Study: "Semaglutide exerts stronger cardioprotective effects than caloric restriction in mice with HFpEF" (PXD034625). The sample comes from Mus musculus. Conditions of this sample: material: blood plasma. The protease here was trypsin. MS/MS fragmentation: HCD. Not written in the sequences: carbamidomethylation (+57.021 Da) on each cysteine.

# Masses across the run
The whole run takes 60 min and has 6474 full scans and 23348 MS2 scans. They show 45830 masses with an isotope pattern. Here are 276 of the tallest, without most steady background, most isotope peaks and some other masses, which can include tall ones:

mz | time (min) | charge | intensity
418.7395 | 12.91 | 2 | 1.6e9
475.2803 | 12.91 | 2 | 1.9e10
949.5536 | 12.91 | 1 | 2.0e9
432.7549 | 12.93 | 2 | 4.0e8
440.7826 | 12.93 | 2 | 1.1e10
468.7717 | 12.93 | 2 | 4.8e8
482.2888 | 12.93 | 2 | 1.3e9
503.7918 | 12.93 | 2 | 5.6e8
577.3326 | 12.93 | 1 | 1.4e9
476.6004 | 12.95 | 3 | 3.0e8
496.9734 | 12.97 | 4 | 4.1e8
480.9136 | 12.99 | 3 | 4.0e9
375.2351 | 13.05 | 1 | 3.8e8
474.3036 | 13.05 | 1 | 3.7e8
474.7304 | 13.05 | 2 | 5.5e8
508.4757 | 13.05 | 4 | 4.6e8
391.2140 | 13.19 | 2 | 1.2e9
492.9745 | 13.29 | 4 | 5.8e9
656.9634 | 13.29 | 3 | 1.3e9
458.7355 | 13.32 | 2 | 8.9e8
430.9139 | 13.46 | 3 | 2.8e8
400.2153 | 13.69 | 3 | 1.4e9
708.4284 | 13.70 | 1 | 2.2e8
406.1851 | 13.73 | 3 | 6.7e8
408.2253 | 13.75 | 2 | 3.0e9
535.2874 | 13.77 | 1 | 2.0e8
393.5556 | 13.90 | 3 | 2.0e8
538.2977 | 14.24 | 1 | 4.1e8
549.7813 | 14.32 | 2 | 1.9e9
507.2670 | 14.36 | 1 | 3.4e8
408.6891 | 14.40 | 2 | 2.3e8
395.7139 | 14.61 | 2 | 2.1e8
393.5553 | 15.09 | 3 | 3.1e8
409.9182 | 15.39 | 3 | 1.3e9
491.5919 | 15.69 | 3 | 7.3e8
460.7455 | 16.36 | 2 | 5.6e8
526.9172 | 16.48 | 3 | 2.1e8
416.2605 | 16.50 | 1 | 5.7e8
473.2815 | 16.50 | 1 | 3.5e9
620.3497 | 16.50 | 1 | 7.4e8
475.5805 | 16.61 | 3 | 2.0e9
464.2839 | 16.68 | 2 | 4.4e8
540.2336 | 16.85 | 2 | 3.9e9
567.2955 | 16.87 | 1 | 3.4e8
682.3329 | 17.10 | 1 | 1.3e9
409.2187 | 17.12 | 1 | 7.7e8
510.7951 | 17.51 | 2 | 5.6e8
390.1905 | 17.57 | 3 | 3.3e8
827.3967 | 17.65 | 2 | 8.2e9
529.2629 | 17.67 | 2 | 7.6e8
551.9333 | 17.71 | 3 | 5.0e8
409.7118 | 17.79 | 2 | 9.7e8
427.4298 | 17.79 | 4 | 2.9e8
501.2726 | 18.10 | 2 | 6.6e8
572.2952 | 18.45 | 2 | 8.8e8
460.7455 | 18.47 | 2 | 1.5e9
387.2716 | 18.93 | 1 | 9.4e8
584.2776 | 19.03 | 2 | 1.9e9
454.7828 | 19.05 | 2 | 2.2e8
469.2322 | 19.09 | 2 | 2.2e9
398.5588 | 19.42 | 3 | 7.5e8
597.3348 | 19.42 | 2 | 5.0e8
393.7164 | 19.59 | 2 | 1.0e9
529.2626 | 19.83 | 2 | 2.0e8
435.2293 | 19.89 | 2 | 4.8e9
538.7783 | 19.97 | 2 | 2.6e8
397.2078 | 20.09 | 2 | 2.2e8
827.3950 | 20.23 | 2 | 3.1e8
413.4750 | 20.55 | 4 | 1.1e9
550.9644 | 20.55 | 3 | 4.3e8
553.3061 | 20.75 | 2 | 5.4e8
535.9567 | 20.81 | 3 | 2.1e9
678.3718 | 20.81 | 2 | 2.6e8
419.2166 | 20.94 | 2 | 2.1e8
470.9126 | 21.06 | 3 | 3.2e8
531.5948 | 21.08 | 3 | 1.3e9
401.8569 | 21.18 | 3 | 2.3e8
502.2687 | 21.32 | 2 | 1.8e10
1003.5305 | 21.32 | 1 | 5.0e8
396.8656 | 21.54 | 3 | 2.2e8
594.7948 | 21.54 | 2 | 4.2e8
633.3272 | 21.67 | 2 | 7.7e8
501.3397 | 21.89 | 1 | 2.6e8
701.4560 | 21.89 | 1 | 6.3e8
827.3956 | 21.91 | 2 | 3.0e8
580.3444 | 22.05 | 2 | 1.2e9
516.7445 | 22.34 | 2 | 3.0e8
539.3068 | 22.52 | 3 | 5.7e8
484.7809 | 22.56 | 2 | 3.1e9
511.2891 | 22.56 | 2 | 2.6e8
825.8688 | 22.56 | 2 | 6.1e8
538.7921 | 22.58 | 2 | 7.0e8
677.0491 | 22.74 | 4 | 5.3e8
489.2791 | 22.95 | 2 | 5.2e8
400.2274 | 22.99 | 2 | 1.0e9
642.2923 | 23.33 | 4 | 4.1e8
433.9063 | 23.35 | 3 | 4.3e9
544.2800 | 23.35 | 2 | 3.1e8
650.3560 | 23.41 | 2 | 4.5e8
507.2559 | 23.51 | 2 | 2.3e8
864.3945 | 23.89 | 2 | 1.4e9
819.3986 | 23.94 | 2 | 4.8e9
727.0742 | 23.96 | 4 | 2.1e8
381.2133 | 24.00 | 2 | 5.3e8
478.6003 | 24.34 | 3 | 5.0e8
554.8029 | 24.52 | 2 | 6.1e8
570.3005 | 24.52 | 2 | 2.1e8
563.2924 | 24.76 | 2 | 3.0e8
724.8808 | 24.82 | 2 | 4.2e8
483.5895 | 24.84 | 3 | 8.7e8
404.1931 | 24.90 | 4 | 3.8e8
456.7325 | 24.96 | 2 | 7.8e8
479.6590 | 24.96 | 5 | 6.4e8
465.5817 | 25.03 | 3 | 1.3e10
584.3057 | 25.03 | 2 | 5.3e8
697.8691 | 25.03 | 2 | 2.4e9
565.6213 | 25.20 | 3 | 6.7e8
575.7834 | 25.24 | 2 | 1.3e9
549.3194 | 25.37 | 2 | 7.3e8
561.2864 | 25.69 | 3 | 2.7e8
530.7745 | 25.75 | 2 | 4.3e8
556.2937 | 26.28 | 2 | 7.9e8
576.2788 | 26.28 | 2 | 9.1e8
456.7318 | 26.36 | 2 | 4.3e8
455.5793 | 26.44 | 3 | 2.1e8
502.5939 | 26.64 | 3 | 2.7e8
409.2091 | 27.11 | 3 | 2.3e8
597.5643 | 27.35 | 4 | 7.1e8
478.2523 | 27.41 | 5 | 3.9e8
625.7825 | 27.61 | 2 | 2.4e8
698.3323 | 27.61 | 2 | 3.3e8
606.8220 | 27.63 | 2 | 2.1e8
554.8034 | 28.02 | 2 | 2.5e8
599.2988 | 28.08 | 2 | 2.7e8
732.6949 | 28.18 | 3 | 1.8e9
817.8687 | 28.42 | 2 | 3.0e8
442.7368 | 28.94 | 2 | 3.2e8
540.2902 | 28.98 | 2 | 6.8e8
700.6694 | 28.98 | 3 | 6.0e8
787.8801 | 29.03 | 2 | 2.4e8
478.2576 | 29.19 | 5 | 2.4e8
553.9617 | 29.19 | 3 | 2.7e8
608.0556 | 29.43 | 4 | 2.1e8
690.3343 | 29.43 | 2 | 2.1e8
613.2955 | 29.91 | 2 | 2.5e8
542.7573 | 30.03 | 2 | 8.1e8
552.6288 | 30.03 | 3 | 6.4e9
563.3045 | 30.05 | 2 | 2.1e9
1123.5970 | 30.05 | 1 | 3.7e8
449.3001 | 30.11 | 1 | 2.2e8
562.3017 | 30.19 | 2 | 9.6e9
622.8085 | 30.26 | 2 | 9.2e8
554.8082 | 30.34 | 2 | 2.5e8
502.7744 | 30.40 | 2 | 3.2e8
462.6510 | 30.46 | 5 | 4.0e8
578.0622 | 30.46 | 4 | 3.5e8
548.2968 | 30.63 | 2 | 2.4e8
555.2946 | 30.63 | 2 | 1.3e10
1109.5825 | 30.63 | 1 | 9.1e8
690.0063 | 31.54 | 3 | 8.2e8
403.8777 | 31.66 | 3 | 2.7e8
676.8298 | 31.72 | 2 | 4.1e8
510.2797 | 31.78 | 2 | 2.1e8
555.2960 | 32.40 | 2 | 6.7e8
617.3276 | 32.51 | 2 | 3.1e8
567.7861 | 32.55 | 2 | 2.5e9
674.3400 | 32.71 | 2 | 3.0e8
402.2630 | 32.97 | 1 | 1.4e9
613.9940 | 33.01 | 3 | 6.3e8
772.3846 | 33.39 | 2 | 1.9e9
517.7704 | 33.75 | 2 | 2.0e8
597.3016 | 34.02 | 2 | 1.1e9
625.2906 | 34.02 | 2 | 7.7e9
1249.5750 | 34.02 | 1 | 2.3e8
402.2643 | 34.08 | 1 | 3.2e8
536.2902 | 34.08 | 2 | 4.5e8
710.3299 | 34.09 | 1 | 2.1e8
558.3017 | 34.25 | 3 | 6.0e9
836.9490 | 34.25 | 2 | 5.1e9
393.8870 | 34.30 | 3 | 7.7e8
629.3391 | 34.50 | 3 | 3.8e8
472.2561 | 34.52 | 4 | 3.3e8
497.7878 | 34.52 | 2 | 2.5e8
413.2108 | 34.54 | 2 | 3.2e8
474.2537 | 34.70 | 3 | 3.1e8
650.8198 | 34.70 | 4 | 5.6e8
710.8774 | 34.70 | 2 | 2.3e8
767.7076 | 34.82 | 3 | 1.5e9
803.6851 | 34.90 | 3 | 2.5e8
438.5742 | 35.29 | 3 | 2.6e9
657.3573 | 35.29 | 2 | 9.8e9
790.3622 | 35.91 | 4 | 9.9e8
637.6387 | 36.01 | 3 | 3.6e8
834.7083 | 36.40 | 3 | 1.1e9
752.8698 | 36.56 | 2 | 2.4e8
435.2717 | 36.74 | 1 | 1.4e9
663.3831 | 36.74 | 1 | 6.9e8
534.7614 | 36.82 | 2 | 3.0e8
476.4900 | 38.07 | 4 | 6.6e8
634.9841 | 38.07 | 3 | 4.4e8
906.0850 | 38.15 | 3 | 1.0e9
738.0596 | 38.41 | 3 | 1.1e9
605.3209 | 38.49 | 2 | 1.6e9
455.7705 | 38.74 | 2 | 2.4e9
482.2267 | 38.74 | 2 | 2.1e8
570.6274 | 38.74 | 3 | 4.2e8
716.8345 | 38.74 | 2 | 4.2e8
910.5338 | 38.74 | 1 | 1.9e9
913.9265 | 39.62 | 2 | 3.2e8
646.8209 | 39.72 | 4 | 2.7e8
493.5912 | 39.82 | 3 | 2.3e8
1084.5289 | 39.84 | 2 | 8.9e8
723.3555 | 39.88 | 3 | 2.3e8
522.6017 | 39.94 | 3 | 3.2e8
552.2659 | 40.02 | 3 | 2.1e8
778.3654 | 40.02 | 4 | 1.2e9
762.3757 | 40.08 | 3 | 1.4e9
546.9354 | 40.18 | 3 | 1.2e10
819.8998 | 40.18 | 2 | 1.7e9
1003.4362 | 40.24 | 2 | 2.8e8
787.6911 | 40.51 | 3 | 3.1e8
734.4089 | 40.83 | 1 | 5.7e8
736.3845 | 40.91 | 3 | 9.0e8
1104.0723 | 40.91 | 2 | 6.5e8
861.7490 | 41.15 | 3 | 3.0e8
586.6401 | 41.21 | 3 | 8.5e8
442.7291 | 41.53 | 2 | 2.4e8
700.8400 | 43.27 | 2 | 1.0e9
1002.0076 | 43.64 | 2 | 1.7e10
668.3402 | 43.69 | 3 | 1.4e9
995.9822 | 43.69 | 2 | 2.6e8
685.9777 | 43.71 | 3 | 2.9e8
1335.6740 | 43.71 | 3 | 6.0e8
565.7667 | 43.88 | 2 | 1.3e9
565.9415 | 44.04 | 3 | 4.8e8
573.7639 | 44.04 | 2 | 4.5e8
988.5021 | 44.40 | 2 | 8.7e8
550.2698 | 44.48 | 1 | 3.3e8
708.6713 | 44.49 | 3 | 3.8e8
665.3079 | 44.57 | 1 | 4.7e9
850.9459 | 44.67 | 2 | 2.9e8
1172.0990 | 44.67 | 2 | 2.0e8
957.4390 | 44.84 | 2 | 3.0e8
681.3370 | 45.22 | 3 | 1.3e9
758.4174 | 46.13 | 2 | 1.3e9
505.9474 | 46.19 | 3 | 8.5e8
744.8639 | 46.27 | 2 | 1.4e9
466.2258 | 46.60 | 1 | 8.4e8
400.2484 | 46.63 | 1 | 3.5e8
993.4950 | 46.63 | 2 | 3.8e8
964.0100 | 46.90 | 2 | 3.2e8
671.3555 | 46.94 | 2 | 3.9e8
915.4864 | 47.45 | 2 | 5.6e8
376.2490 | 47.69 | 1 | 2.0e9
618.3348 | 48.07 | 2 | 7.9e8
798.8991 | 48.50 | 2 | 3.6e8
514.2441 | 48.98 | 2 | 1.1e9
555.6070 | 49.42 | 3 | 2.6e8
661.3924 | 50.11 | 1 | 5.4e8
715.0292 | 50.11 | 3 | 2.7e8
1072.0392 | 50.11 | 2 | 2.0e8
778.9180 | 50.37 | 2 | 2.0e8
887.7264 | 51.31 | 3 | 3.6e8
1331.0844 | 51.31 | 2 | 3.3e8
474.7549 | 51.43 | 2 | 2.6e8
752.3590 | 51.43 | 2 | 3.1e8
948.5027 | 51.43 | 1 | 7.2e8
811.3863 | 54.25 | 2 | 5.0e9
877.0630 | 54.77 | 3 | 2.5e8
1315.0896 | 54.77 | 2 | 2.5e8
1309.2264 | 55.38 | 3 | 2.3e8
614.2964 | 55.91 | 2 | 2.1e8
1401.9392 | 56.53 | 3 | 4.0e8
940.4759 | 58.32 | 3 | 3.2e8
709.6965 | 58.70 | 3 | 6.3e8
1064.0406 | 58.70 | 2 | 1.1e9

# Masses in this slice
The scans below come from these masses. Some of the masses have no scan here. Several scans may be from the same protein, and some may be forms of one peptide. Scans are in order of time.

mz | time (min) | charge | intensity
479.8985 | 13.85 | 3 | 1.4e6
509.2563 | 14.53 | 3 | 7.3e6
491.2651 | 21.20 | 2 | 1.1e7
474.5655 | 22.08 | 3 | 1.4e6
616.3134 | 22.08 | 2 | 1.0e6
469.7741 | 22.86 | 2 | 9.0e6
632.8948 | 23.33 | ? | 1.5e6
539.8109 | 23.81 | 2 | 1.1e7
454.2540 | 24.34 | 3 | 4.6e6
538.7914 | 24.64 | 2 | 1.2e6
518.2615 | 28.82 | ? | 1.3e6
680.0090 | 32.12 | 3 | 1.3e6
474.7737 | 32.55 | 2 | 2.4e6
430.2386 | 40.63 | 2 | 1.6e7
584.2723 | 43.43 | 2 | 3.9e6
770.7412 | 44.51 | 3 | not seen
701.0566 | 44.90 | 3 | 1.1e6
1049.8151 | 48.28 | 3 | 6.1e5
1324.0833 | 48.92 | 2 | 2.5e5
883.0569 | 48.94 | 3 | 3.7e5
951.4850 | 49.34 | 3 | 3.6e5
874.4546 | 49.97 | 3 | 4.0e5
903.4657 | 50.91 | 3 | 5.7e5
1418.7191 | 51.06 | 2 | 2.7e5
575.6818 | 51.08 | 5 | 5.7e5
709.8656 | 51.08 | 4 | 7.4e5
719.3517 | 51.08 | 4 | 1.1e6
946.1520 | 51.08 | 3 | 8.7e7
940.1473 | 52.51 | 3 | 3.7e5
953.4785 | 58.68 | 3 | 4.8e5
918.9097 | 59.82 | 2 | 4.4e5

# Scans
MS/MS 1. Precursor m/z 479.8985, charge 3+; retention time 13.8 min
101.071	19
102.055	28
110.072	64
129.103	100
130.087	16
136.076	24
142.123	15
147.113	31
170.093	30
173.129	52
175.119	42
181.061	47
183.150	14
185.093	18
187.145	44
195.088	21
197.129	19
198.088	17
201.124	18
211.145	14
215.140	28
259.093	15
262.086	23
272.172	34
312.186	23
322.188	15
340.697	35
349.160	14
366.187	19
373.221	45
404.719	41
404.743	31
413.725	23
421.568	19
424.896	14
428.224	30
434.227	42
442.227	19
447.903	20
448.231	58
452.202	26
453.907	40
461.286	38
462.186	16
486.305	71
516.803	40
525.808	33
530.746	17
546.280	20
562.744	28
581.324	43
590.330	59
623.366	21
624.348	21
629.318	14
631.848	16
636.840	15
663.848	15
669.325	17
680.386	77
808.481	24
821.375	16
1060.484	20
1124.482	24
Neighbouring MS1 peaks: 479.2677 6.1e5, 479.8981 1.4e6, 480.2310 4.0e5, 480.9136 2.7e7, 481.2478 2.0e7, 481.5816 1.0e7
Ions assigned: 101.071 [immonium Q] | 102.055 [immonium E] | 110.072 [immonium H] | 175.119 [y1] | 187.145 [a2] | 197.129 [b2-H2O] | 215.140 [b2] | 322.188 [y2] | 530.746 [y9-CH4SO++] | 546.280 [y4] | 562.744 [y9++] | 629.318 [y5-CH4SO] | 821.375 [y6] | 1060.484 [y9-CH4SO] | 1124.482 [y9]
Assignment: ITVSSEQM[Oxidation]SHFR [probable, 85%]
Source protein: Carbonic anhydrase 2 (Ca2, P00920)

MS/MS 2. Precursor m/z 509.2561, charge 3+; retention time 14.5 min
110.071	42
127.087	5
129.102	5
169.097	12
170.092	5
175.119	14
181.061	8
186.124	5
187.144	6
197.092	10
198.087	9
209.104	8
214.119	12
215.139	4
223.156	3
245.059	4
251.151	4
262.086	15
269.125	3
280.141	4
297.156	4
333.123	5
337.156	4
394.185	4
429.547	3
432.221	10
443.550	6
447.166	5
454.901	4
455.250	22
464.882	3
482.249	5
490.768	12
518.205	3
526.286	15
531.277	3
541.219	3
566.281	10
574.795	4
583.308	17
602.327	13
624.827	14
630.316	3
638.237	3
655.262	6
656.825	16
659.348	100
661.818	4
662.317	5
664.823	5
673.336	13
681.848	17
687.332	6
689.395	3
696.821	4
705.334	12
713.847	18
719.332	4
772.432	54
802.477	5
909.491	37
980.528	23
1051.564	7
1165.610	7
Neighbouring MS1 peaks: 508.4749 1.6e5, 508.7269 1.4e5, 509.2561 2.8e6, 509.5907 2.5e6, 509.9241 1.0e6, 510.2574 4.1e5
Ions assigned: 110.071 [immonium H] | 175.119 [y1] | 186.124 [a2] | 197.092 [b2-NH3] | 209.104 [int. AH] | 214.119 [b2] | 223.156 [int. HL-CO] | 251.151 [int. HL] | 262.086 [int. NM[Oxidation]] | 280.141 [int. AAH] | 297.156 [b3-CH4SO] | 333.123 [int. M[Oxidation]NA] | 394.185 [int. NAAH] | 432.221 [y3] | 447.166 [int. NM[Oxidation]NA] | 455.250 [y8++] | 490.768 [y9++] | 526.286 [y10++] | 574.795 [y11-NH3++] | 583.308 [y11++] | 602.327 [y5] | 624.827 [y12-CH4SO++] | 656.825 [y12++] | 659.348 [y6] | 681.848 [y13-CH4SO++] | 705.334 [y13-NH3++] | 713.847 [y13++] | 772.432 [y7] | 909.491 [y8] | 980.528 [y9] | 1051.564 [y10] | 1165.610 [y11]
Assignment: VNM[Oxidation]NAAHLGGLQER [secure, 99%]
Source protein: Dipeptidyl peptidase 1 (Ctsc, P97821)

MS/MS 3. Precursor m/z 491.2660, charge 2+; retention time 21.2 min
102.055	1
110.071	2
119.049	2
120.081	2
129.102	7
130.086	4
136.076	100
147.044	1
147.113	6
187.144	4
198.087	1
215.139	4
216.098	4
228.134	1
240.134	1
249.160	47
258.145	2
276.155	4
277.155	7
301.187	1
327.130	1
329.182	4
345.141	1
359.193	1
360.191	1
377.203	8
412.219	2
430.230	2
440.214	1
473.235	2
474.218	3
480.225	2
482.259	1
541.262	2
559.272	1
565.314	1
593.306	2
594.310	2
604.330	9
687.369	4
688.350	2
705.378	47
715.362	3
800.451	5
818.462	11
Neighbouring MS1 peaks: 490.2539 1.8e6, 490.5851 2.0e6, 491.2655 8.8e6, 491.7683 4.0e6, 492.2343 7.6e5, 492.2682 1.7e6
Ions assigned: 102.055 [immonium E] | 129.102 [y1-H2O] | 130.086 [y1-NH3] | 136.076 [immonium Y] | 147.113 [y1] | 187.144 [int. LT-CO] | 198.087 [int. NT-H2O] | 215.139 [int. LT] | 216.098 [int. NT] | 228.134 [int. LN] | 249.160 [a2] | 258.145 [y2-H2O] | 276.155 [y2] | 277.155 [b2] | 327.130 [int. NTE-H2O] | 329.182 [int. TLN] | 345.141 [int. NTE] | 359.193 [y3-H2O] | 360.191 [b3-H2O] | 377.203 [y3] | 430.230 [int. TLNT] | 473.235 [y4-H2O] | 474.218 [y4-NH3] | 482.259 [parent-H2O++] | 604.330 [y5] | 687.369 [y6-H2O] | 688.350 [y6-NH3] | 705.378 [y6] | 800.451 [y7-H2O] | 818.462 [y7]
Assignment: YLTLNTEK [secure, 98%]
Source protein: Cholinesterase (Bche, Q03311)

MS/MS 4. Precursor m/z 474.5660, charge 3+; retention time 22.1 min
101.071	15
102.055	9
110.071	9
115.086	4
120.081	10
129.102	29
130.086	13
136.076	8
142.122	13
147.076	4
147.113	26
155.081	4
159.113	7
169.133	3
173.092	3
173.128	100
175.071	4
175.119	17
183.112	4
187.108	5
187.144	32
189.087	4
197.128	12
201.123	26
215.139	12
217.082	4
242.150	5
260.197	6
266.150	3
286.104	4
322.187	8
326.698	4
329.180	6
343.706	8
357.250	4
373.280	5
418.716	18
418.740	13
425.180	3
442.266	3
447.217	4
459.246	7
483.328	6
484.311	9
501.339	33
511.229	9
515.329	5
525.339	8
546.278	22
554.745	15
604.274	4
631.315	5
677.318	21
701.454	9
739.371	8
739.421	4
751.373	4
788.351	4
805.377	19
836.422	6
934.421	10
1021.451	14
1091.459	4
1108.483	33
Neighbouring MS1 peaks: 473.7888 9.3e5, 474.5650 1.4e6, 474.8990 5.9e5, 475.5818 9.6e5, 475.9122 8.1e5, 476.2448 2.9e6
Relative to scan 1, the neutral mass is about 16.00 Da lighter. Shared peaks include that scan's b2, y1, y2 and y4. Moved by the same mass, divided by the ion's charge: that scan's y6 to 805.377, y9 to 1108.483, y9++ to 554.745.
Ions assigned: 101.071 [immonium Q] | 102.055 [immonium E] | 110.071 [immonium H] | 120.081 [immonium F] | 175.119 [y1] | 187.144 [a2] | 197.128 [b2-H2O] | 215.139 [b2] | 322.187 [y2] | 459.246 [y3] | 511.229 [y8++] | 546.278 [y4] | 554.745 [y9++] | 604.274 [y10++] | 677.318 [y5] | 788.351 [y6-NH3] | 805.377 [y6] | 934.421 [y7] | 1021.451 [y8] | 1091.459 [y9-NH3] | 1108.483 [y9]
Assignment: ITVSSEQMSHFR [secure, 99%]
Source protein: Carbonic anhydrase 2 (Ca2, P00920)

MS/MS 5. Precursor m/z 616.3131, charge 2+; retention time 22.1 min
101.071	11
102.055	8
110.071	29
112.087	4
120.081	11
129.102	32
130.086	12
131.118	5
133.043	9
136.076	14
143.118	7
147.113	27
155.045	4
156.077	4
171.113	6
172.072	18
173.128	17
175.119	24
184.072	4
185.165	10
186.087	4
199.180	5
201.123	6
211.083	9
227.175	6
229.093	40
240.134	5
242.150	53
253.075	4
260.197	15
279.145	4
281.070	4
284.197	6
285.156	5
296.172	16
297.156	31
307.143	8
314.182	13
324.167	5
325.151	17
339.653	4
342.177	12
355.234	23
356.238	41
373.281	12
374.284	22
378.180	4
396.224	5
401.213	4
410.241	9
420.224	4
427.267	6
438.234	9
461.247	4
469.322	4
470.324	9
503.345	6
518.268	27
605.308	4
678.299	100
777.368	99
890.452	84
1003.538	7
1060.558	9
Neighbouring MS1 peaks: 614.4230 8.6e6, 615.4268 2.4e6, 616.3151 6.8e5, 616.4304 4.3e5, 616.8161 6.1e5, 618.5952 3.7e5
Ions assigned: 112.087 [immonium R-NH3] | 133.043 [immonium C(cam)] | 143.118 [int. GL-CO] | 155.045 [b2-NH3] | 171.113 [int. GL] | 172.072 [b2] | 175.119 [y1] | 186.087 [int. NA] | 199.180 [int. LL-CO] | 211.083 [b3-H2O] | 227.175 [int. LL] | 229.093 [b3] | 284.197 [int. GLL] | 285.156 [int. NGL] | 314.182 [a4] | 324.167 [b4-H2O] | 325.151 [b4-NH3] | 339.653 [y6++] | 342.177 [b4] | 438.234 [b5-NH3] | 461.247 [y4] | 518.268 [y5] | 678.299 [y6] | 777.368 [y7] | 890.452 [y8] | 1003.538 [y9] | 1060.558 [y10]
Assignment: GNGLLVCGTNAR [secure, 99%]
Source protein: Semaphorin-7A (Sema7a, Q9QUR8)

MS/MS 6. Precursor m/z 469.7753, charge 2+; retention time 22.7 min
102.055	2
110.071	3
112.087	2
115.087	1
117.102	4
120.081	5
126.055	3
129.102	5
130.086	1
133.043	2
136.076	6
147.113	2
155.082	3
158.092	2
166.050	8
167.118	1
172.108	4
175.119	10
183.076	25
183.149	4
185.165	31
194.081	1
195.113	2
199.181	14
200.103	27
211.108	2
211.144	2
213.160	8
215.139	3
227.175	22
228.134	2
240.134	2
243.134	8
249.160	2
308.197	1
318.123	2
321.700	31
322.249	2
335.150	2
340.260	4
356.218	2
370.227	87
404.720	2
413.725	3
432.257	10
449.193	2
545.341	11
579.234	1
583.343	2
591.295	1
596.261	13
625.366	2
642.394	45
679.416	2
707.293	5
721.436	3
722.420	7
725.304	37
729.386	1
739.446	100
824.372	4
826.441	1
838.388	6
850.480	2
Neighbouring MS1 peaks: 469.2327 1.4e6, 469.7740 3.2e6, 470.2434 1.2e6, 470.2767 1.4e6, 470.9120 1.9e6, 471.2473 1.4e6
Ions assigned: 112.087 [immonium R-NH3] | 158.092 [y1-NH3] | 167.118 [int. PP-CO] | 172.108 [a2] | 175.119 [y1] | 183.076 [b2-NH3] | 183.149 [int. PL-CO] | 195.113 [int. PP] | 200.103 [b2] | 211.144 [int. PL] | 308.197 [int. PPL] | 321.700 [y6++] | 370.227 [y7++] | 432.257 [y4] | 545.341 [y5] | 625.366 [y6-NH3] | 642.394 [y6] | 721.436 [y7-H2O] | 722.420 [y7-NH3] | 739.446 [y7] | 850.480 [y8-NH3]
Assignment: AQPPLGSLR [secure, 99%]
Source protein: Cholinesterase (Bche, Q03311)

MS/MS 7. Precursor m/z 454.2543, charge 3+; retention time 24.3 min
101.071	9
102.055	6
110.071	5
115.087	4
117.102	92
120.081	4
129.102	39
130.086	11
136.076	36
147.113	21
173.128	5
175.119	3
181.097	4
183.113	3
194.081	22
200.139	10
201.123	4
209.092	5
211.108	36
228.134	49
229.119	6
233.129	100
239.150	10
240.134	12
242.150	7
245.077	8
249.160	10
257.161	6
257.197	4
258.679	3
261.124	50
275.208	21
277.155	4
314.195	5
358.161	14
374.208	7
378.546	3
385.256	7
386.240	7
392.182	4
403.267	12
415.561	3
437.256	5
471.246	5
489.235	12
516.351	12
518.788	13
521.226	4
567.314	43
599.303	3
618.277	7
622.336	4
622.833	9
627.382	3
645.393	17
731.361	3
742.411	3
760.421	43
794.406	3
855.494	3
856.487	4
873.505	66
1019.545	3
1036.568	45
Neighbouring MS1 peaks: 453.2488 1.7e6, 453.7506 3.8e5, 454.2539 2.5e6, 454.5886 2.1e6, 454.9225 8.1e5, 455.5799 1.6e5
Ions assigned: 101.071 [immonium Q] | 102.055 [immonium E] | 129.102 [y1-H2O] | 130.086 [y1-NH3] | 136.076 [immonium Y] | 147.113 [y1] | 200.139 [a2] | 201.123 [int. LD-CO] | 211.108 [b2-NH3] | 228.134 [b2] | 229.119 [int. LD] | 233.129 [int. PY-CO] | 242.150 [int. LQ] | 245.077 [int. DE] | 249.160 [int. YL-CO] | 257.161 [int. QK] | 257.197 [y2-H2O] | 258.679 [y4++] | 261.124 [int. PY] | 275.208 [y2] | 277.155 [int. YL] | 314.195 [y5-H2O++] | 358.161 [int. LDE] | 374.208 [int. PYL] | 378.546 [y9+++] | 385.256 [y3-H2O] | 386.240 [y3-NH3] | 392.182 [int. YLD] | 403.267 [y3] | 437.256 [y7++] | 471.246 [int. LDEL] | 489.235 [int. PYLD] | 516.351 [y4] | 518.788 [y8++] | 521.226 [int. YLDE] | 567.314 [y9++] | 618.277 [int. PYLDE] | 622.336 [y10-H2O++] | 622.833 [y10-NH3++] | 627.382 [y5-H2O] | 645.393 [y5] | 731.361 [int. PYLDEL] | 742.411 [y6-H2O] | 760.421 [y6] | 855.494 [y7-H2O] | 873.505 [y7] | 1019.545 [y8-NH3] | 1036.568 [y8]
Assignment: VQPYLDELQKK [favoured, 75%]

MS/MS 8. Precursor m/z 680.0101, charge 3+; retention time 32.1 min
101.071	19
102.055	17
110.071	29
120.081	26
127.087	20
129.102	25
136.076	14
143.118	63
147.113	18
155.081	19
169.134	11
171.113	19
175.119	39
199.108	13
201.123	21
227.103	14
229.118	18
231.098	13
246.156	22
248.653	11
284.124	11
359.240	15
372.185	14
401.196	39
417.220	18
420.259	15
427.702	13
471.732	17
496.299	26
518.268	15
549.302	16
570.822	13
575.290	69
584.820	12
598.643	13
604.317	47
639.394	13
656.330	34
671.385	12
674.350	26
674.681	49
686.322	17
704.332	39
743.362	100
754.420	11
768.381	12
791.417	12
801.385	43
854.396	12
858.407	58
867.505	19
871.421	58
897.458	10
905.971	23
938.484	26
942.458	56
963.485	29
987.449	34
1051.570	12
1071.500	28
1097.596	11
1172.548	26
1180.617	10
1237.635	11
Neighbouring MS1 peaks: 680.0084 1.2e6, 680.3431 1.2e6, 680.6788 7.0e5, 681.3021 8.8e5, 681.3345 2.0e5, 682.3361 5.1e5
Ions assigned: 101.071 [immonium Q] | 102.055 [immonium E] | 110.071 [immonium H] | 120.081 [immonium F] | 143.118 [a2] | 171.113 [b2] | 175.119 [y1] | 246.156 [y2] | 284.124 [int. EGP] | 401.196 [y8++] | 417.220 [y4] | 518.268 [y5] | 575.290 [y6] | 686.322 [y7-H2O] | 704.332 [y7] | 791.417 [b7] | 801.385 [y8] | 858.407 [y9] | 938.484 [b8] | 987.449 [y10] | 1051.570 [b9] | 1180.617 [b10] | 1237.635 [b11]
Assignment: GILNQHQFLEGPEGTGNAR [secure, 99%]
Source protein: Integrin alpha-2 (Itga2, Q62469)

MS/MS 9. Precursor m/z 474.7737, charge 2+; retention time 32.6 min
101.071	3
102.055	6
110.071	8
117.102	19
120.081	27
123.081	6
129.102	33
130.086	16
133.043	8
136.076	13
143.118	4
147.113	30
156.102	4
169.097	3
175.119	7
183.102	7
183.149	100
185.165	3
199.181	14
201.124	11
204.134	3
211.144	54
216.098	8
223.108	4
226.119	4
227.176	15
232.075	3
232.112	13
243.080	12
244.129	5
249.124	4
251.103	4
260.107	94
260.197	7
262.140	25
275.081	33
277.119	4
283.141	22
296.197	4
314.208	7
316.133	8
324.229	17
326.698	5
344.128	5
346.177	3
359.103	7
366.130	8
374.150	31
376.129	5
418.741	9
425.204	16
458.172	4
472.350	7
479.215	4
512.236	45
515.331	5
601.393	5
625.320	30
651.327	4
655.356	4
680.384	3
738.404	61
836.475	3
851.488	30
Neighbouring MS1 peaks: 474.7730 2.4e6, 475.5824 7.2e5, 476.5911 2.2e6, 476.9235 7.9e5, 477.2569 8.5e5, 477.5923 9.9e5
Ions assigned: 129.102 [y1-H2O] | 130.086 [y1-NH3] | 136.076 [immonium Y] | 147.113 [y1] | 183.149 [a2] | 199.181 [int. LL-CO] | 201.124 [int. IS] | 211.144 [b2] | 223.108 [int. SY-CO] | 227.176 [int. LL] | 244.129 [y2-H2O] | 251.103 [int. SY] | 262.140 [y2] | 296.197 [int. LIS-H2O] | 314.208 [int. LIS] | 324.229 [b3] | 366.130 [int. SYD] | 425.204 [y3] | 479.215 [int. ISYD] | 512.236 [y4] | 625.320 [y5] | 738.404 [y6] | 851.488 [y7]
Assignment: PLLISYDK [secure, 99%]
Source protein: Carbonic anhydrase 2 (Ca2, P00920)

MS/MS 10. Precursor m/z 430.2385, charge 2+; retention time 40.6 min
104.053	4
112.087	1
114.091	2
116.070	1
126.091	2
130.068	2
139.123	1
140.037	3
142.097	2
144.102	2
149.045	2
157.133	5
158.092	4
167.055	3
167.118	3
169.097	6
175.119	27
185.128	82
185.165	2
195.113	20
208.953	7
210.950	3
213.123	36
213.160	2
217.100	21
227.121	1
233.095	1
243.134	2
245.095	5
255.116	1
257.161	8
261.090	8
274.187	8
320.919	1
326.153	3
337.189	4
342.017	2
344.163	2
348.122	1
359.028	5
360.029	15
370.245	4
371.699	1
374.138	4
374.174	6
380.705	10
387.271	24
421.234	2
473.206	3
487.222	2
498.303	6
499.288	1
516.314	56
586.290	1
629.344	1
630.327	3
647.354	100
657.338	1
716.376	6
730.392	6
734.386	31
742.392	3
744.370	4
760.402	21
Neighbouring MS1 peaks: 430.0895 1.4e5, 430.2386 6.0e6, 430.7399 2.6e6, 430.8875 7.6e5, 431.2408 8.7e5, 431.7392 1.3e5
Ions assigned: none
Assignment: unassigned

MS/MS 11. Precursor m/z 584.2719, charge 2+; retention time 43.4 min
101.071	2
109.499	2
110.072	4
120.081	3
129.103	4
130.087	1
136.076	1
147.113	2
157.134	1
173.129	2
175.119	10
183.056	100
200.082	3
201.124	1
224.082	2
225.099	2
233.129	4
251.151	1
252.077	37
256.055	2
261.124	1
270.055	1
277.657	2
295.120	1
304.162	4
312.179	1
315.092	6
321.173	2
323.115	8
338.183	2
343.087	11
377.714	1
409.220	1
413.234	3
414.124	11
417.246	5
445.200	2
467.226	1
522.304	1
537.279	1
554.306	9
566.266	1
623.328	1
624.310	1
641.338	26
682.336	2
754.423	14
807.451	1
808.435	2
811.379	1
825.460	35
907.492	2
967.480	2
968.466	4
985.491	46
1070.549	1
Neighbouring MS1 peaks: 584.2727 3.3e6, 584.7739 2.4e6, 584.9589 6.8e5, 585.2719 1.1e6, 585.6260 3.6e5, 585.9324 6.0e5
Ions assigned: none
Assignment: unassigned

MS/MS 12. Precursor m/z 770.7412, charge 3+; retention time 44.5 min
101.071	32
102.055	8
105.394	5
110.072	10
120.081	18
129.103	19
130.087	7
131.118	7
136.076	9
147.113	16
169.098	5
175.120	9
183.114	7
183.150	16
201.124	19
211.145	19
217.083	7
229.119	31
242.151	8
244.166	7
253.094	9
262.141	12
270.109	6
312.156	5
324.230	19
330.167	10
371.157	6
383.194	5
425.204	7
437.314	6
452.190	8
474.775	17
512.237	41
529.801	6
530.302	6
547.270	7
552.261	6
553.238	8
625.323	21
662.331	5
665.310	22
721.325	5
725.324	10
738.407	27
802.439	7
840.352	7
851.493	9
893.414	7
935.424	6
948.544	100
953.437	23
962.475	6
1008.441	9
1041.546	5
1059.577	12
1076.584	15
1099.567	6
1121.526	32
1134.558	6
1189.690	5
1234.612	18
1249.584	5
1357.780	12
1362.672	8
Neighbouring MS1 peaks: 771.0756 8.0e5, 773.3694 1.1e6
Compared with scan 9, the neutral mass is about 1361.67 Da heavier. Recurring here: scan 9's y1, y2, y3, y4, y5, y6 and y7.
Ions assigned: 101.071 [immonium Q] | 110.072 [immonium H] | 129.103 [y1-H2O] | 130.087 [y1-NH3] | 136.076 [immonium Y] | 147.113 [y1] | 169.098 [int. PA] | 183.150 [int. PL-CO] | 201.124 [a2] | 211.145 [int. PL] | 217.083 [int. DT] | 229.119 [b2] | 242.151 [int. LQ] | 253.094 [int. HD] | 262.141 [y2] | 312.156 [b3-H2O] | 324.230 [int. PLL] | 330.167 [b3] | 383.194 [b4-H2O] | 425.204 [y3] | 437.314 [int. PLLI] | 452.190 [int. AQHD] | 474.775 [y8++] | 512.237 [y4] | 529.801 [y9-H2O++] | 530.302 [y9-H2O++ iso1] | 552.261 [b11-H2O++] | 625.323 [y5] | 738.407 [y6] | 851.493 [y7] | 935.424 [b9-H2O] | 948.544 [y8] | 953.437 [b9] | 1041.546 [y19++] | 1059.577 [y9-NH3] | 1121.526 [b11] | 1189.690 [y10] | 1234.612 [b12] | 1357.780 [y12] | 1362.672 [b13]
Assignment: IDTATAQHDPALQPLLISYDK [secure, 99%]
Source protein: Carbonic anhydrase 2 (Ca2, P00920)

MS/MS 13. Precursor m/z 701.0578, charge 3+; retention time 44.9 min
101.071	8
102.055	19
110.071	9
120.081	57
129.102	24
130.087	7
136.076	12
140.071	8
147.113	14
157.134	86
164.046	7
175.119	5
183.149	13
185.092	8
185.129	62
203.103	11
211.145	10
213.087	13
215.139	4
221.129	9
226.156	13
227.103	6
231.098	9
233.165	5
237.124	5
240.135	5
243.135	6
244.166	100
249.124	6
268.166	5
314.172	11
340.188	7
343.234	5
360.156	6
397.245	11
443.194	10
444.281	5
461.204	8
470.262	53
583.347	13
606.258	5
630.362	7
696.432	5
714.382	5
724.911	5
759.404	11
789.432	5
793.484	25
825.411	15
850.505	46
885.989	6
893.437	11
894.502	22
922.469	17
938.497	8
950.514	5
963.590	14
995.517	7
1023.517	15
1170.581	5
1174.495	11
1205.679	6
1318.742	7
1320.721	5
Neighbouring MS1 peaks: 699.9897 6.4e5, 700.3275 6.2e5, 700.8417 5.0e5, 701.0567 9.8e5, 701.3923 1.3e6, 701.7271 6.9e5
Ions assigned: 101.071 [immonium Q] | 102.055 [immonium E] | 129.102 [y1-H2O] | 130.087 [y1-NH3] | 147.113 [y1] | 157.134 [a2] | 183.149 [int. PL-CO] | 185.129 [b2] | 211.145 [int. PL] | 215.139 [int. LE-CO] | 226.156 [y2-H2O] | 227.103 [int. EP] | 243.135 [int. LE] | 244.166 [y2] | 268.166 [int. LGP] | 314.172 [b3] | 340.188 [int. LEP] | 397.245 [y7++] | 470.262 [y4] | 583.347 [y5] | 696.432 [y6] | 724.911 [y13++] | 789.432 [y14++] | 793.484 [y7] | 850.505 [y8] | 885.989 [y16-NH3++] | 894.502 [y16++] | 950.514 [y17-NH3++] | 963.590 [y9] | 1320.721 [y12]
Assignment: ALEPLEKDNQLGPLLPEPK [secure, 99%]
Source protein: Proline-rich acidic protein 1 (Prap1, Q80XD8)
Probable co-eluting peptide: ETFTYEWTVPK, charge 2, m/z 700.84; its peaks: 231.098 [b2] | 343.234 [y3] | 444.281 [y4] | 630.362 [y5] | 759.404 [y6] | 922.469 [y7] | 1023.517 [y8] | 1170.581 [y9]

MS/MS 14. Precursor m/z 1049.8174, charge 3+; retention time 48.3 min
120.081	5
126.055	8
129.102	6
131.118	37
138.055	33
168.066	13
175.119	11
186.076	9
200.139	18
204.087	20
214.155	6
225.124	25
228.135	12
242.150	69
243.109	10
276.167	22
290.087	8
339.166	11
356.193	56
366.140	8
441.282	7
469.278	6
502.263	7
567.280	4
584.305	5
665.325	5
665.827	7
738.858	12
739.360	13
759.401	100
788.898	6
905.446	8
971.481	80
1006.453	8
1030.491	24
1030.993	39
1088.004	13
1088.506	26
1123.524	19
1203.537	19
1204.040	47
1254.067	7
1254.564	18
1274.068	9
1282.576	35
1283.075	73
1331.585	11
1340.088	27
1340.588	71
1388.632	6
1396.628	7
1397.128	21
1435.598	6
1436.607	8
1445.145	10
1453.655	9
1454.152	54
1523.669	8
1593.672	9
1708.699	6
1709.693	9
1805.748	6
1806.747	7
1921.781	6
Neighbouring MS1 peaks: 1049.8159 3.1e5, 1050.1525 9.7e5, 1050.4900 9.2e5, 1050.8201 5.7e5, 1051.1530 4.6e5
Ions assigned: 120.081 [immonium F] | 175.119 [y1] | 200.139 [int. NL-CO] | 214.155 [a2] | 225.124 [b2-NH3] | 228.135 [int. NL] | 242.150 [b2] | 243.109 [int. QN] | 276.167 [y2] | 339.166 [b3-NH3] | 356.193 [b3] | 441.282 [a4] | 469.278 [b4] | 502.263 [y4] | 567.280 [b5-NH3] | 584.305 [b5] | 665.325 [y12++] | 665.827 [y12++ iso1] | 738.858 [y13++] | 739.360 [y13++ iso1] | 759.401 [y7] | 905.446 [y16++] | 971.481 [y9] | 1030.491 [y18++] | 1030.993 [y18++ iso1] | 1088.004 [y19++] | 1088.506 [y19++ iso1] | 1123.524 [y20++] | 1203.537 [y21++] | 1204.040 [y21++ iso1] | 1254.067 [y22++] | 1254.564 [y22++ iso1] | 1274.068 [y23-NH3++] | 1282.576 [y23++] | 1283.075 [y23++ iso1] | 1331.585 [y24-NH3++] | 1340.088 [y24++] | 1340.588 [y24++ iso1] | 1396.628 [y25++] | 1397.128 [y25++ iso1] | 1445.145 [y26-NH3++] | 1453.655 [y26++]
Assignment: LQNLDGTCADSYSFVFSRDPN[Deamidated]GLSPETR [secure, 98%]
Source protein: Retinol-binding protein 4 (Rbp4, Q00724)

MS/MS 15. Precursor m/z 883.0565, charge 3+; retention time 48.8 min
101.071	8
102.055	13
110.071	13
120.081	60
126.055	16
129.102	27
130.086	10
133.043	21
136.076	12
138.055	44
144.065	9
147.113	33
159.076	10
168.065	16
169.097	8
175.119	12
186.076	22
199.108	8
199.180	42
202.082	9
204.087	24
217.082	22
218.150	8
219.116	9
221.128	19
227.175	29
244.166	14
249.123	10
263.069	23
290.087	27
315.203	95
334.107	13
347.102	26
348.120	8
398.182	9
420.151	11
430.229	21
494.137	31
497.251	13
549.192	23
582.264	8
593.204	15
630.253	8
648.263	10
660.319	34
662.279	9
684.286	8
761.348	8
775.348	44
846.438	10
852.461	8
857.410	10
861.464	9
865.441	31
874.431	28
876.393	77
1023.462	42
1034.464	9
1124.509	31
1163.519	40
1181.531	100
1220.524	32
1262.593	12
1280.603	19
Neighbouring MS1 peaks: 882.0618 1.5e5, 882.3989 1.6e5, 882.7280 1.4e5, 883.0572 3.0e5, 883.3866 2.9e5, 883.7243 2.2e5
Ions assigned: 102.055 [immonium E] | 120.081 [immonium F] | 129.102 [y1-H2O] | 130.086 [y1-NH3] | 133.043 [immonium C(cam)] | 147.113 [y1] | 159.076 [int. GT] | 169.097 [int. PA] | 199.180 [a2] | 202.082 [int. SN] | 217.082 [int. TD] | 218.150 [y2] | 221.128 [int. TF-CO] | 227.175 [b2] | 249.123 [int. TF] | 263.069 [int. DM[Oxidation]] | 315.203 [y3] | 334.107 [int. ADM[Oxidation]] | 347.102 [int. CAD] | 348.120 [int. W[Dioxidation]E] | 420.151 [int. SNW[Dioxidation]] | 430.229 [y4] | 494.137 [int. CADM[Oxidation]] | 549.192 [int. SNW[Dioxidation]E] | 582.264 [y11-H2O++] | 660.319 [y6] | 846.438 [a7] | 857.410 [b7-NH3] | 874.431 [b7] | 876.393 [y8] | 1023.462 [y9] | 1034.464 [b8] | 1124.509 [y10] | 1163.519 [y11-H2O] | 1181.531 [y11] | 1220.524 [b10] | 1262.593 [y12-H2O] | 1280.603 [y12]
Assignment: LLSNW[Dioxidation]EVCADM[Oxidation]VGTFTDTEDPAK [probable, 85%]
Source protein: Retinol-binding protein 4 (Rbp4, Q00724)

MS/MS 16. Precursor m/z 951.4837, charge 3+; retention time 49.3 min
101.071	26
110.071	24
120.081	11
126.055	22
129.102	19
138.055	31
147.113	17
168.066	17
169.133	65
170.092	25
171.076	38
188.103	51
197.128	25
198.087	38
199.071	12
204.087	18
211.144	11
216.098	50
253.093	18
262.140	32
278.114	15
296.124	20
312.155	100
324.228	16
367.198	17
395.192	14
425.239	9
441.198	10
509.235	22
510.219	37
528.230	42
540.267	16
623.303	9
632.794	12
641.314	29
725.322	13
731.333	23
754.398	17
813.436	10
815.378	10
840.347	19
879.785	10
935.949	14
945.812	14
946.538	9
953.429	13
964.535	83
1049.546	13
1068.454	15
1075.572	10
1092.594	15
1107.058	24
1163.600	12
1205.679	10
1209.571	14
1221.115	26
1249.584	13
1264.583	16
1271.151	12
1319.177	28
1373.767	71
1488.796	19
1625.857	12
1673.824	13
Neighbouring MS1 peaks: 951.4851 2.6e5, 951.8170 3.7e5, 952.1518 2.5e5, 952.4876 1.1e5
Ions assigned: none
Assignment: unassigned

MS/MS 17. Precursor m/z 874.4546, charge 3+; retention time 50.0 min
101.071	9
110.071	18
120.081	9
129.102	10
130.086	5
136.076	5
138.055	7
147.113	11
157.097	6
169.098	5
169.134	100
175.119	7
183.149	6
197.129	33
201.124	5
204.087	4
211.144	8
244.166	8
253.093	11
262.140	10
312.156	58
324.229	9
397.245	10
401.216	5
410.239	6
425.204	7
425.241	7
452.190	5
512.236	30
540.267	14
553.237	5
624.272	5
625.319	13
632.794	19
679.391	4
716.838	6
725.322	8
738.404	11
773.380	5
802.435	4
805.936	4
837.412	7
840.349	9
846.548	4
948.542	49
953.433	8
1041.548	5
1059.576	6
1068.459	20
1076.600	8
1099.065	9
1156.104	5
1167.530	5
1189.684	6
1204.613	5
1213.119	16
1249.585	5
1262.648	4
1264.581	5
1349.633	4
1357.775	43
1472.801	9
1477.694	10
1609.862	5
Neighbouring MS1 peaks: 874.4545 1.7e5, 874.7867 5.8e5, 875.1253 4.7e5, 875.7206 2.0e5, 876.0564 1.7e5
Compared with scan 12, the neutral mass is about 311.14 Da heavier. Shared peaks include scan 12's y3, y4, y5, y6, y8, y10, y12 and y19++. Moved by the same mass: scan 12's b2 to 540.267 (b5 here), b9 to 1264.581 (b12 here).
Ions assigned: 101.071 [immonium Q] | 110.071 [immonium H] | 129.102 [y1-H2O] | 130.086 [y1-NH3] | 136.076 [immonium Y] | 147.113 [y1] | 169.098 [int. PA] | 169.134 [a2] | 183.149 [int. PL-CO] | 197.129 [b2] | 201.124 [int. IS] | 211.144 [int. PL] | 253.093 [int. HD] | 262.140 [y2] | 312.156 [b3] | 324.229 [int. PLL] | 397.245 [a4] | 410.239 [int. PALQ] | 425.204 [y3] | 425.241 [b4] | 452.190 [int. AQHD] | 512.236 [y4] | 540.267 [b5] | 625.319 [y5] | 632.794 [b12++] | 679.391 [y12++] | 716.838 [b14++] | 738.404 [y6] | 773.380 [b15++] | 837.412 [b16++] | 948.542 [y8] | 1041.548 [y19++] | 1059.576 [y9-NH3] | 1076.600 [y9] | 1189.684 [y10] | 1204.613 [y22-NH3++] | 1213.119 [y22++] | 1262.648 [y23++] | 1264.581 [b12] | 1357.775 [y12] | 1472.801 [y13] | 1609.862 [y14]
Assignment: PVDIDTATAQHDPALQPLLISYDK [secure, 99%]
Source protein: Carbonic anhydrase 2 (Ca2, P00920)

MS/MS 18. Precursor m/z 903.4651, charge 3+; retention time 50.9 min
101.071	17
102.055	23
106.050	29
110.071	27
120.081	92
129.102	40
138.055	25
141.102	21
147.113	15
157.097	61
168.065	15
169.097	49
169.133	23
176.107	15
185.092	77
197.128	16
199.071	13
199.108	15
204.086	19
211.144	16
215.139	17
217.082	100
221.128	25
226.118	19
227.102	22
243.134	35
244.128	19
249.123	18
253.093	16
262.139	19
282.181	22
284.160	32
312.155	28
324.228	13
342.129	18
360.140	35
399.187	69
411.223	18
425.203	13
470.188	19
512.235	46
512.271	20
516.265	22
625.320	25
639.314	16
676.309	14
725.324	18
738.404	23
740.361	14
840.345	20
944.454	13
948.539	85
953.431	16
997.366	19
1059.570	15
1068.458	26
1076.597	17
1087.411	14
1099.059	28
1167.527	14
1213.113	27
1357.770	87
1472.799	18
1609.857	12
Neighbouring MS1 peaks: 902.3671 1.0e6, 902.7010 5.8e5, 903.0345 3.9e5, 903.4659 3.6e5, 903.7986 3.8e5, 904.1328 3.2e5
Against scan 17, the neutral mass is about 87.03 Da heavier. Shared peaks include scan 17's y5, y6, y8, y9, y12, y13, y14 and y22++. Shifted by that mass, divided by the ion's charge: scan 17's b2 to 284.160 (b3 here), b3 to 399.187 (b4 here), b4 to 512.271 (b5 here), b12++ to 676.309 (b13++ here).
Ions assigned: 101.071 [immonium Q] | 110.071 [immonium H] | 129.102 [y1-H2O] | 141.102 [int. PA-CO] | 147.113 [y1] | 157.097 [a2] | 169.097 [int. PA] | 169.133 [int. PV-CO] | 185.092 [b2] | 197.128 [int. PV] | 199.071 [int. DT-H2O] | 211.144 [int. PL] | 217.082 [int. DT] | 226.118 [int. QP] | 244.128 [y2-H2O] | 253.093 [int. HD] | 262.139 [y2] | 282.181 [int. PAL] | 284.160 [b3] | 312.155 [int. PVD] | 324.228 [int. PLL] | 399.187 [b4] | 425.203 [y3] | 512.235 [y4] | 512.271 [b5] | 625.320 [y5] | 676.309 [b13++] | 738.404 [y6] | 948.539 [y8] | 1059.570 [y9-NH3] | 1076.597 [y9] | 1213.113 [y22++] | 1357.770 [y12] | 1472.799 [y13] | 1609.857 [y14]
Assignment: SPVDIDTATAQHDPALQPLLISYDK [secure, 99%]
Source protein: Carbonic anhydrase 2 (Ca2, P00920)

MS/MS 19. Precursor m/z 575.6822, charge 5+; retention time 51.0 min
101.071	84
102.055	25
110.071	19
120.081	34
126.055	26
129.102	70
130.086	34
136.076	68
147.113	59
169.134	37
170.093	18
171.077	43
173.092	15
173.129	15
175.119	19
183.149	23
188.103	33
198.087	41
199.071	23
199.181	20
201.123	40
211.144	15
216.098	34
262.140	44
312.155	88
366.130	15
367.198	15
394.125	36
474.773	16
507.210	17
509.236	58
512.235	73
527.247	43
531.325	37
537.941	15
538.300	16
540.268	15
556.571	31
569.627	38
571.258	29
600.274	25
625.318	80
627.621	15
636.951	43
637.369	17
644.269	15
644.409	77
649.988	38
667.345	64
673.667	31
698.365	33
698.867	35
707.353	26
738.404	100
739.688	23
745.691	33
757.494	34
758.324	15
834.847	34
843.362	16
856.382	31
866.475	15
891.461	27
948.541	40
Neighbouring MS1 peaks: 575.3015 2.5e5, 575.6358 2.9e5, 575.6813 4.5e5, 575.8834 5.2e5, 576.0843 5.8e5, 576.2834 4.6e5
Relative to scan 18, this peptide measures about 166.00 Da heavier. The peaks in common include scan 18's y1, y2, y4, y5, y6 and y8.
Ions assigned: 101.071 [a1] | 110.071 [immonium H] | 129.102 [y1-H2O] | 130.086 [y1-NH3] | 136.076 [immonium Y] | 147.113 [y1] | 173.092 [int. TA] | 173.129 [int. IS-CO] | 183.149 [int. PL-CO] | 188.103 [a2] | 198.087 [b2-H2O] | 199.071 [b2-NH3] | 201.123 [int. IS] | 211.144 [int. PL] | 216.098 [b2] | 262.140 [y2] | 312.155 [int. PVD] | 366.130 [int. SYD] | 474.773 [y8++] | 509.236 [b5-H2O] | 512.235 [y4] | 527.247 [b5] | 540.268 [int. PVDID] | 625.318 [y5] | 649.988 [y17+++] | 673.667 [y18+++] | 707.353 [y19+++] | 738.404 [y6] | 745.691 [y20+++] | 834.847 [b16-NH3++] | 843.362 [b16++] | 948.541 [y8]
Assignment: QSPVDIDTATAQHDPALQPLLISYDK with a calcium ion in place of two protons (+37.947 Da); the site is not settled [probable, 90%]
Source protein: Carbonic anhydrase 2 (Ca2, P00920)

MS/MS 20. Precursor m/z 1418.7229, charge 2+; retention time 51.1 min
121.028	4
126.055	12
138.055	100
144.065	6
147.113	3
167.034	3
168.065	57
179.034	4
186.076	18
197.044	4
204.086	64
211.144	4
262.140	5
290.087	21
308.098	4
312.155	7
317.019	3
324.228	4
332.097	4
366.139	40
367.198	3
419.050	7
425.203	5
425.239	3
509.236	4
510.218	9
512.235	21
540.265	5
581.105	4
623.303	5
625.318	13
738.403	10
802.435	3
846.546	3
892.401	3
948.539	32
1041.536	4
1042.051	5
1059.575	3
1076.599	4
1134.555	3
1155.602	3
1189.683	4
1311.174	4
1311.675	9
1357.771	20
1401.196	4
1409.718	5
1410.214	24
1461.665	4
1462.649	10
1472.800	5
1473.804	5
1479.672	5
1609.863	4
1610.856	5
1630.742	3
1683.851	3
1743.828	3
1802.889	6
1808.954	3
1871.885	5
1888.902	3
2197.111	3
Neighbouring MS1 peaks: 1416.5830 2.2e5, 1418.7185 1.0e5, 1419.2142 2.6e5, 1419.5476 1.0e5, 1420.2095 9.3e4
Relative to scan 19, this peptide measures about 37.94 Da lighter. The peaks in common include scan 19's y1, y2, y4, y5, y6 and y8.
Ions assigned: 147.113 [y1] | 262.140 [y2] | 312.155 [int. PVD] | 324.228 [int. PLL] | 425.203 [y3] | 425.239 [int. PVDI] | 509.236 [b5-H2O] | 510.218 [b5-NH3] | 512.235 [y4] | 540.265 [int. PVDID] | 623.303 [b6-NH3] | 625.318 [y5] | 738.403 [y6] | 948.539 [y8] | 1059.575 [y9-NH3] | 1076.599 [y9] | 1155.602 [y21++] | 1189.683 [y10] | 1311.174 [y24++] | 1311.675 [y24++ iso1] | 1357.771 [y12] | 1409.718 [parent-H2O++] | 1410.214 [parent-NH3++] | 1461.665 [b14-H2O] | 1462.649 [b14-NH3] | 1472.800 [y13] | 1473.804 [y13 iso1] | 1479.672 [b14] | 1609.863 [y14] | 1610.856 [y14 iso1] | 1630.742 [b16-NH3] | 1743.828 [b17-NH3] | 1808.954 [y16] | 1871.885 [b18-NH3] | 1888.902 [b18] | 2197.111 [y20]
Assignment: QSPVDIDTATAQHDPALQPLLISYDK [secure, 99%]
Source protein: Carbonic anhydrase 2 (Ca2, P00920)

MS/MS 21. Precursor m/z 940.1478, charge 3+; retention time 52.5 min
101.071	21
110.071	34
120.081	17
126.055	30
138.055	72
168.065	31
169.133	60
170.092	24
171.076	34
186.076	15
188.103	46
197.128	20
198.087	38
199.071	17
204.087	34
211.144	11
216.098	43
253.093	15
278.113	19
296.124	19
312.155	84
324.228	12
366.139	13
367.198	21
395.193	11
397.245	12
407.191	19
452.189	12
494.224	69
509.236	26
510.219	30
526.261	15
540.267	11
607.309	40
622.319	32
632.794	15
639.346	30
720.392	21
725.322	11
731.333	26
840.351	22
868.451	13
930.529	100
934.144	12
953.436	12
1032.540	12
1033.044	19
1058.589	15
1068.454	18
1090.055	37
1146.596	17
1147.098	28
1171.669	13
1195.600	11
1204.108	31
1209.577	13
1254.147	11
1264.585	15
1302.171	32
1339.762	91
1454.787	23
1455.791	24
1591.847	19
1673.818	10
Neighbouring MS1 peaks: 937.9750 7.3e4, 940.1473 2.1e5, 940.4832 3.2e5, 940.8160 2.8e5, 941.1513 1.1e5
Compared with scan 20, the neutral mass is about 18.01 Da lighter. Moved by the same mass: that scan's y3 to 407.191, y4 to 494.224, y5 to 607.309, y6 to 720.392, y8 to 930.529.
Ions assigned: 101.071 [a1] | 110.071 [immonium H] | 169.133 [int. PV-CO] | 188.103 [a2] | 197.128 [int. PV] | 198.087 [b2-H2O] | 199.071 [b2-NH3] | 211.144 [int. PL] | 216.098 [b2] | 253.093 [int. HD] | 296.124 [b3-NH3] | 312.155 [int. PVD] | 324.228 [int. PLL] | 395.193 [b4-NH3] | 407.191 [y3] | 452.189 [int. AQHD] | 494.224 [y4] | 509.236 [b5-H2O] | 510.219 [b5-NH3] | 540.267 [int. PVDID] | 607.309 [y5] | 622.319 [b6-H2O] | 720.392 [y6] | 731.333 [b14-H2O++] | 868.451 [y24+++] | 930.529 [y8] | 934.144 [parent-H2O+++] | 1032.540 [y19++] | 1033.044 [y19++ iso1] | 1058.589 [y9] | 1090.055 [y20++] | 1146.596 [y21++] | 1147.098 [y21++ iso1] | 1171.669 [y10] | 1195.600 [y22-NH3++] | 1204.108 [y22++] | 1209.577 [b12-H2O] | 1302.171 [y24++] | 1339.762 [y12] | 1454.787 [y13] | 1455.791 [y13 iso1] | 1591.847 [y14]
Assignment: QSPVDIDTATAQHDPALQPLLISYD[Dehydrated]K [probable, 85%]
Source protein: Carbonic anhydrase 2 (Ca2, P00920)

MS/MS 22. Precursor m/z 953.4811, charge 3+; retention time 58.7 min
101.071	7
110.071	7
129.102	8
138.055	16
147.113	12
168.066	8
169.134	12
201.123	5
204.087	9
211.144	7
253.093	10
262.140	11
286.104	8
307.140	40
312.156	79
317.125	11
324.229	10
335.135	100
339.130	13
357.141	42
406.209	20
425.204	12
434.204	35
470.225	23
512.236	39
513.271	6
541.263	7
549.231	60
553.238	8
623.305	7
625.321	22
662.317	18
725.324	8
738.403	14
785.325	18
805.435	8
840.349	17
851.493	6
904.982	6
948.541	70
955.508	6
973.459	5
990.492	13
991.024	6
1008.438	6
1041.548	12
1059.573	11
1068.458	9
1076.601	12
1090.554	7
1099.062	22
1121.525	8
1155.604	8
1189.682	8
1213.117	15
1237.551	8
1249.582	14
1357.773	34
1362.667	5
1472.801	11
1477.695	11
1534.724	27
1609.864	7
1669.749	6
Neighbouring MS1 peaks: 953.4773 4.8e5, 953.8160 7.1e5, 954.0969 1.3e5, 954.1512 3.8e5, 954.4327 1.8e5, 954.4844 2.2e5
Ions assigned: none
Assignment: no confident match

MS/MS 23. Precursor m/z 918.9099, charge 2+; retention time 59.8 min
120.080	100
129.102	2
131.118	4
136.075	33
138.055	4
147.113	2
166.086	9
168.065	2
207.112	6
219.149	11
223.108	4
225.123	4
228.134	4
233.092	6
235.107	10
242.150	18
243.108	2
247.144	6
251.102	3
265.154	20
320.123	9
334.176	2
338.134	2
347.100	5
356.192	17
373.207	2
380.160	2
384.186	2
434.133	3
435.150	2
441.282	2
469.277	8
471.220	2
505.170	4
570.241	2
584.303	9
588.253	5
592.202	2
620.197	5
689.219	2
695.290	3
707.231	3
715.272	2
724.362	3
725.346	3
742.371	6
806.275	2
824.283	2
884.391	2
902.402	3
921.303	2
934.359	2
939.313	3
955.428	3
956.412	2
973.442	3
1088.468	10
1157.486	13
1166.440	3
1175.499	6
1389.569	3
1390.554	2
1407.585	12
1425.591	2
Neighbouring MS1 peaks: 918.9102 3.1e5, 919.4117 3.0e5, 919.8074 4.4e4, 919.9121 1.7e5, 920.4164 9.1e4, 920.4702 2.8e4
Compared with scan 14, the neutral mass is about 1310.63 Da lighter. Shared peaks include scan 14's b2, b3, b4 and b5.
Ions assigned: 120.080 [immonium F] | 136.075 [immonium Y] | 166.086 [y1] | 207.112 [int. SF-CO] | 223.108 [int. SY-CO] | 225.123 [b2-NH3] | 228.134 [int. NL] | 233.092 [int. SY-H2O] | 235.107 [int. SF] | 242.150 [b2] | 243.108 [int. QN] | 247.144 [y2-H2O] | 251.102 [int. SY] | 265.154 [y2] | 320.123 [int. SYS-H2O] | 334.176 [int. SFV] | 338.134 [int. SYS] | 347.100 [int. CAD] | 356.192 [b3] | 434.133 [int. DGTC] | 441.282 [a4] | 469.277 [b4] | 471.220 [int. QNLD] | 584.303 [b5] | 724.362 [b7-H2O] | 725.346 [b7-NH3] | 742.371 [b7] | 884.391 [b8-H2O] | 902.402 [b8] | 955.428 [b9-H2O] | 956.412 [b9-NH3] | 973.442 [b9] | 1088.468 [b10] | 1157.486 [b11-H2O] | 1175.499 [b11] | 1407.585 [b13-H2O] | 1425.591 [b13]
Assignment: LQNLDGTCADSYSFVF [secure, 99%]
Source protein: Retinol-binding protein 4 (Rbp4, Q00724)

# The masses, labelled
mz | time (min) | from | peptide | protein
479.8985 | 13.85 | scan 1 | ITVSSEQM[Oxidation]SHFR | Ca2
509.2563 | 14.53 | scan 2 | VNM[Oxidation]NAAHLGGLQER | Ctsc
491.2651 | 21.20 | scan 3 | YLTLNTEK | Bche
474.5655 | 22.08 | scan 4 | ITVSSEQMSHFR | Ca2
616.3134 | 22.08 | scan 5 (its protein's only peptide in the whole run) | GNGLLVCGTNAR | Sema7a (rests on one peptide)
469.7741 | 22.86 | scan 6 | AQPPLGSLR | Bche
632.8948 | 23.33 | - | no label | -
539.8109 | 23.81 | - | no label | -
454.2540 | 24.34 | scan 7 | VQPYLDELQKK (uncertain) | -
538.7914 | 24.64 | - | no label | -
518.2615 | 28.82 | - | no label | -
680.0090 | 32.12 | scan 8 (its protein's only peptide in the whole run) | GILNQHQFLEGPEGTGNAR | Itga2 (rests on one peptide)
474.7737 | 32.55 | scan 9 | PLLISYDK | Ca2
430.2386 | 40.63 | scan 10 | no label | -
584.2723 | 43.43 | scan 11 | no label | -
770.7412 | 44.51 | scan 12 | IDTATAQHDPALQPLLISYDK | Ca2
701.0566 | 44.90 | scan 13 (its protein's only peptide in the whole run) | ALEPLEKDNQLGPLLPEPK | Prap1 (rests on one peptide)
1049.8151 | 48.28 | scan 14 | LQNLDGTCADSYSFVFSRDPN[Deamidated]GLSPETR | Rbp4
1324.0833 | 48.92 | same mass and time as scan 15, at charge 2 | LLSNW[Dioxidation]EVCADM[Oxidation]VGTFTDTEDPAK | Rbp4
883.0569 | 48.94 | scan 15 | LLSNW[Dioxidation]EVCADM[Oxidation]VGTFTDTEDPAK | Rbp4
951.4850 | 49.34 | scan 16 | no label | -
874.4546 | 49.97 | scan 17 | PVDIDTATAQHDPALQPLLISYDK | Ca2
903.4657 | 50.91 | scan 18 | SPVDIDTATAQHDPALQPLLISYDK | Ca2
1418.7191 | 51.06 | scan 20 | QSPVDIDTATAQHDPALQPLLISYDK | Ca2
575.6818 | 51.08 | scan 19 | QSPVDIDTATAQHDPALQPLLISYDK with a calcium ion in place of two protons (+37.947 Da); the site is not settled | Ca2
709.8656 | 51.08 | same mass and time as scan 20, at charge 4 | QSPVDIDTATAQHDPALQPLLISYDK | Ca2
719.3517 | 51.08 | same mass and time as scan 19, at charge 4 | QSPVDIDTATAQHDPALQPLLISYDK + a calcium ion in place of two protons (+37.947 Da) (site open) | Ca2
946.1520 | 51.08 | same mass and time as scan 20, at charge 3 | QSPVDIDTATAQHDPALQPLLISYDK | Ca2
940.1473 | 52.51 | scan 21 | QSPVDIDTATAQHDPALQPLLISYD[Dehydrated]K | Ca2
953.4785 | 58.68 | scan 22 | no label | -
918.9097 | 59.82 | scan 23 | LQNLDGTCADSYSFVF | Rbp4

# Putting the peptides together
- Scans 1, 4, 9, 12, 17, 18, 19, 20 and 21: 6 peptides of Carbonic anhydrase 2 (Ca2, P00920). These scans cover residues 28-53 and 215-226 of its 260 residues.
- Scans 3 and 6: 2 peptides of Cholinesterase (Bche, Q03311). These scans cover residues 63-71 and 529-536 of its 603 residues.
- Scans 14, 15 and 23: 3 peptides of Retinol-binding protein 4 (Rbp4, Q00724). These scans cover residues 81-103 and 140-167 of its 201 residues.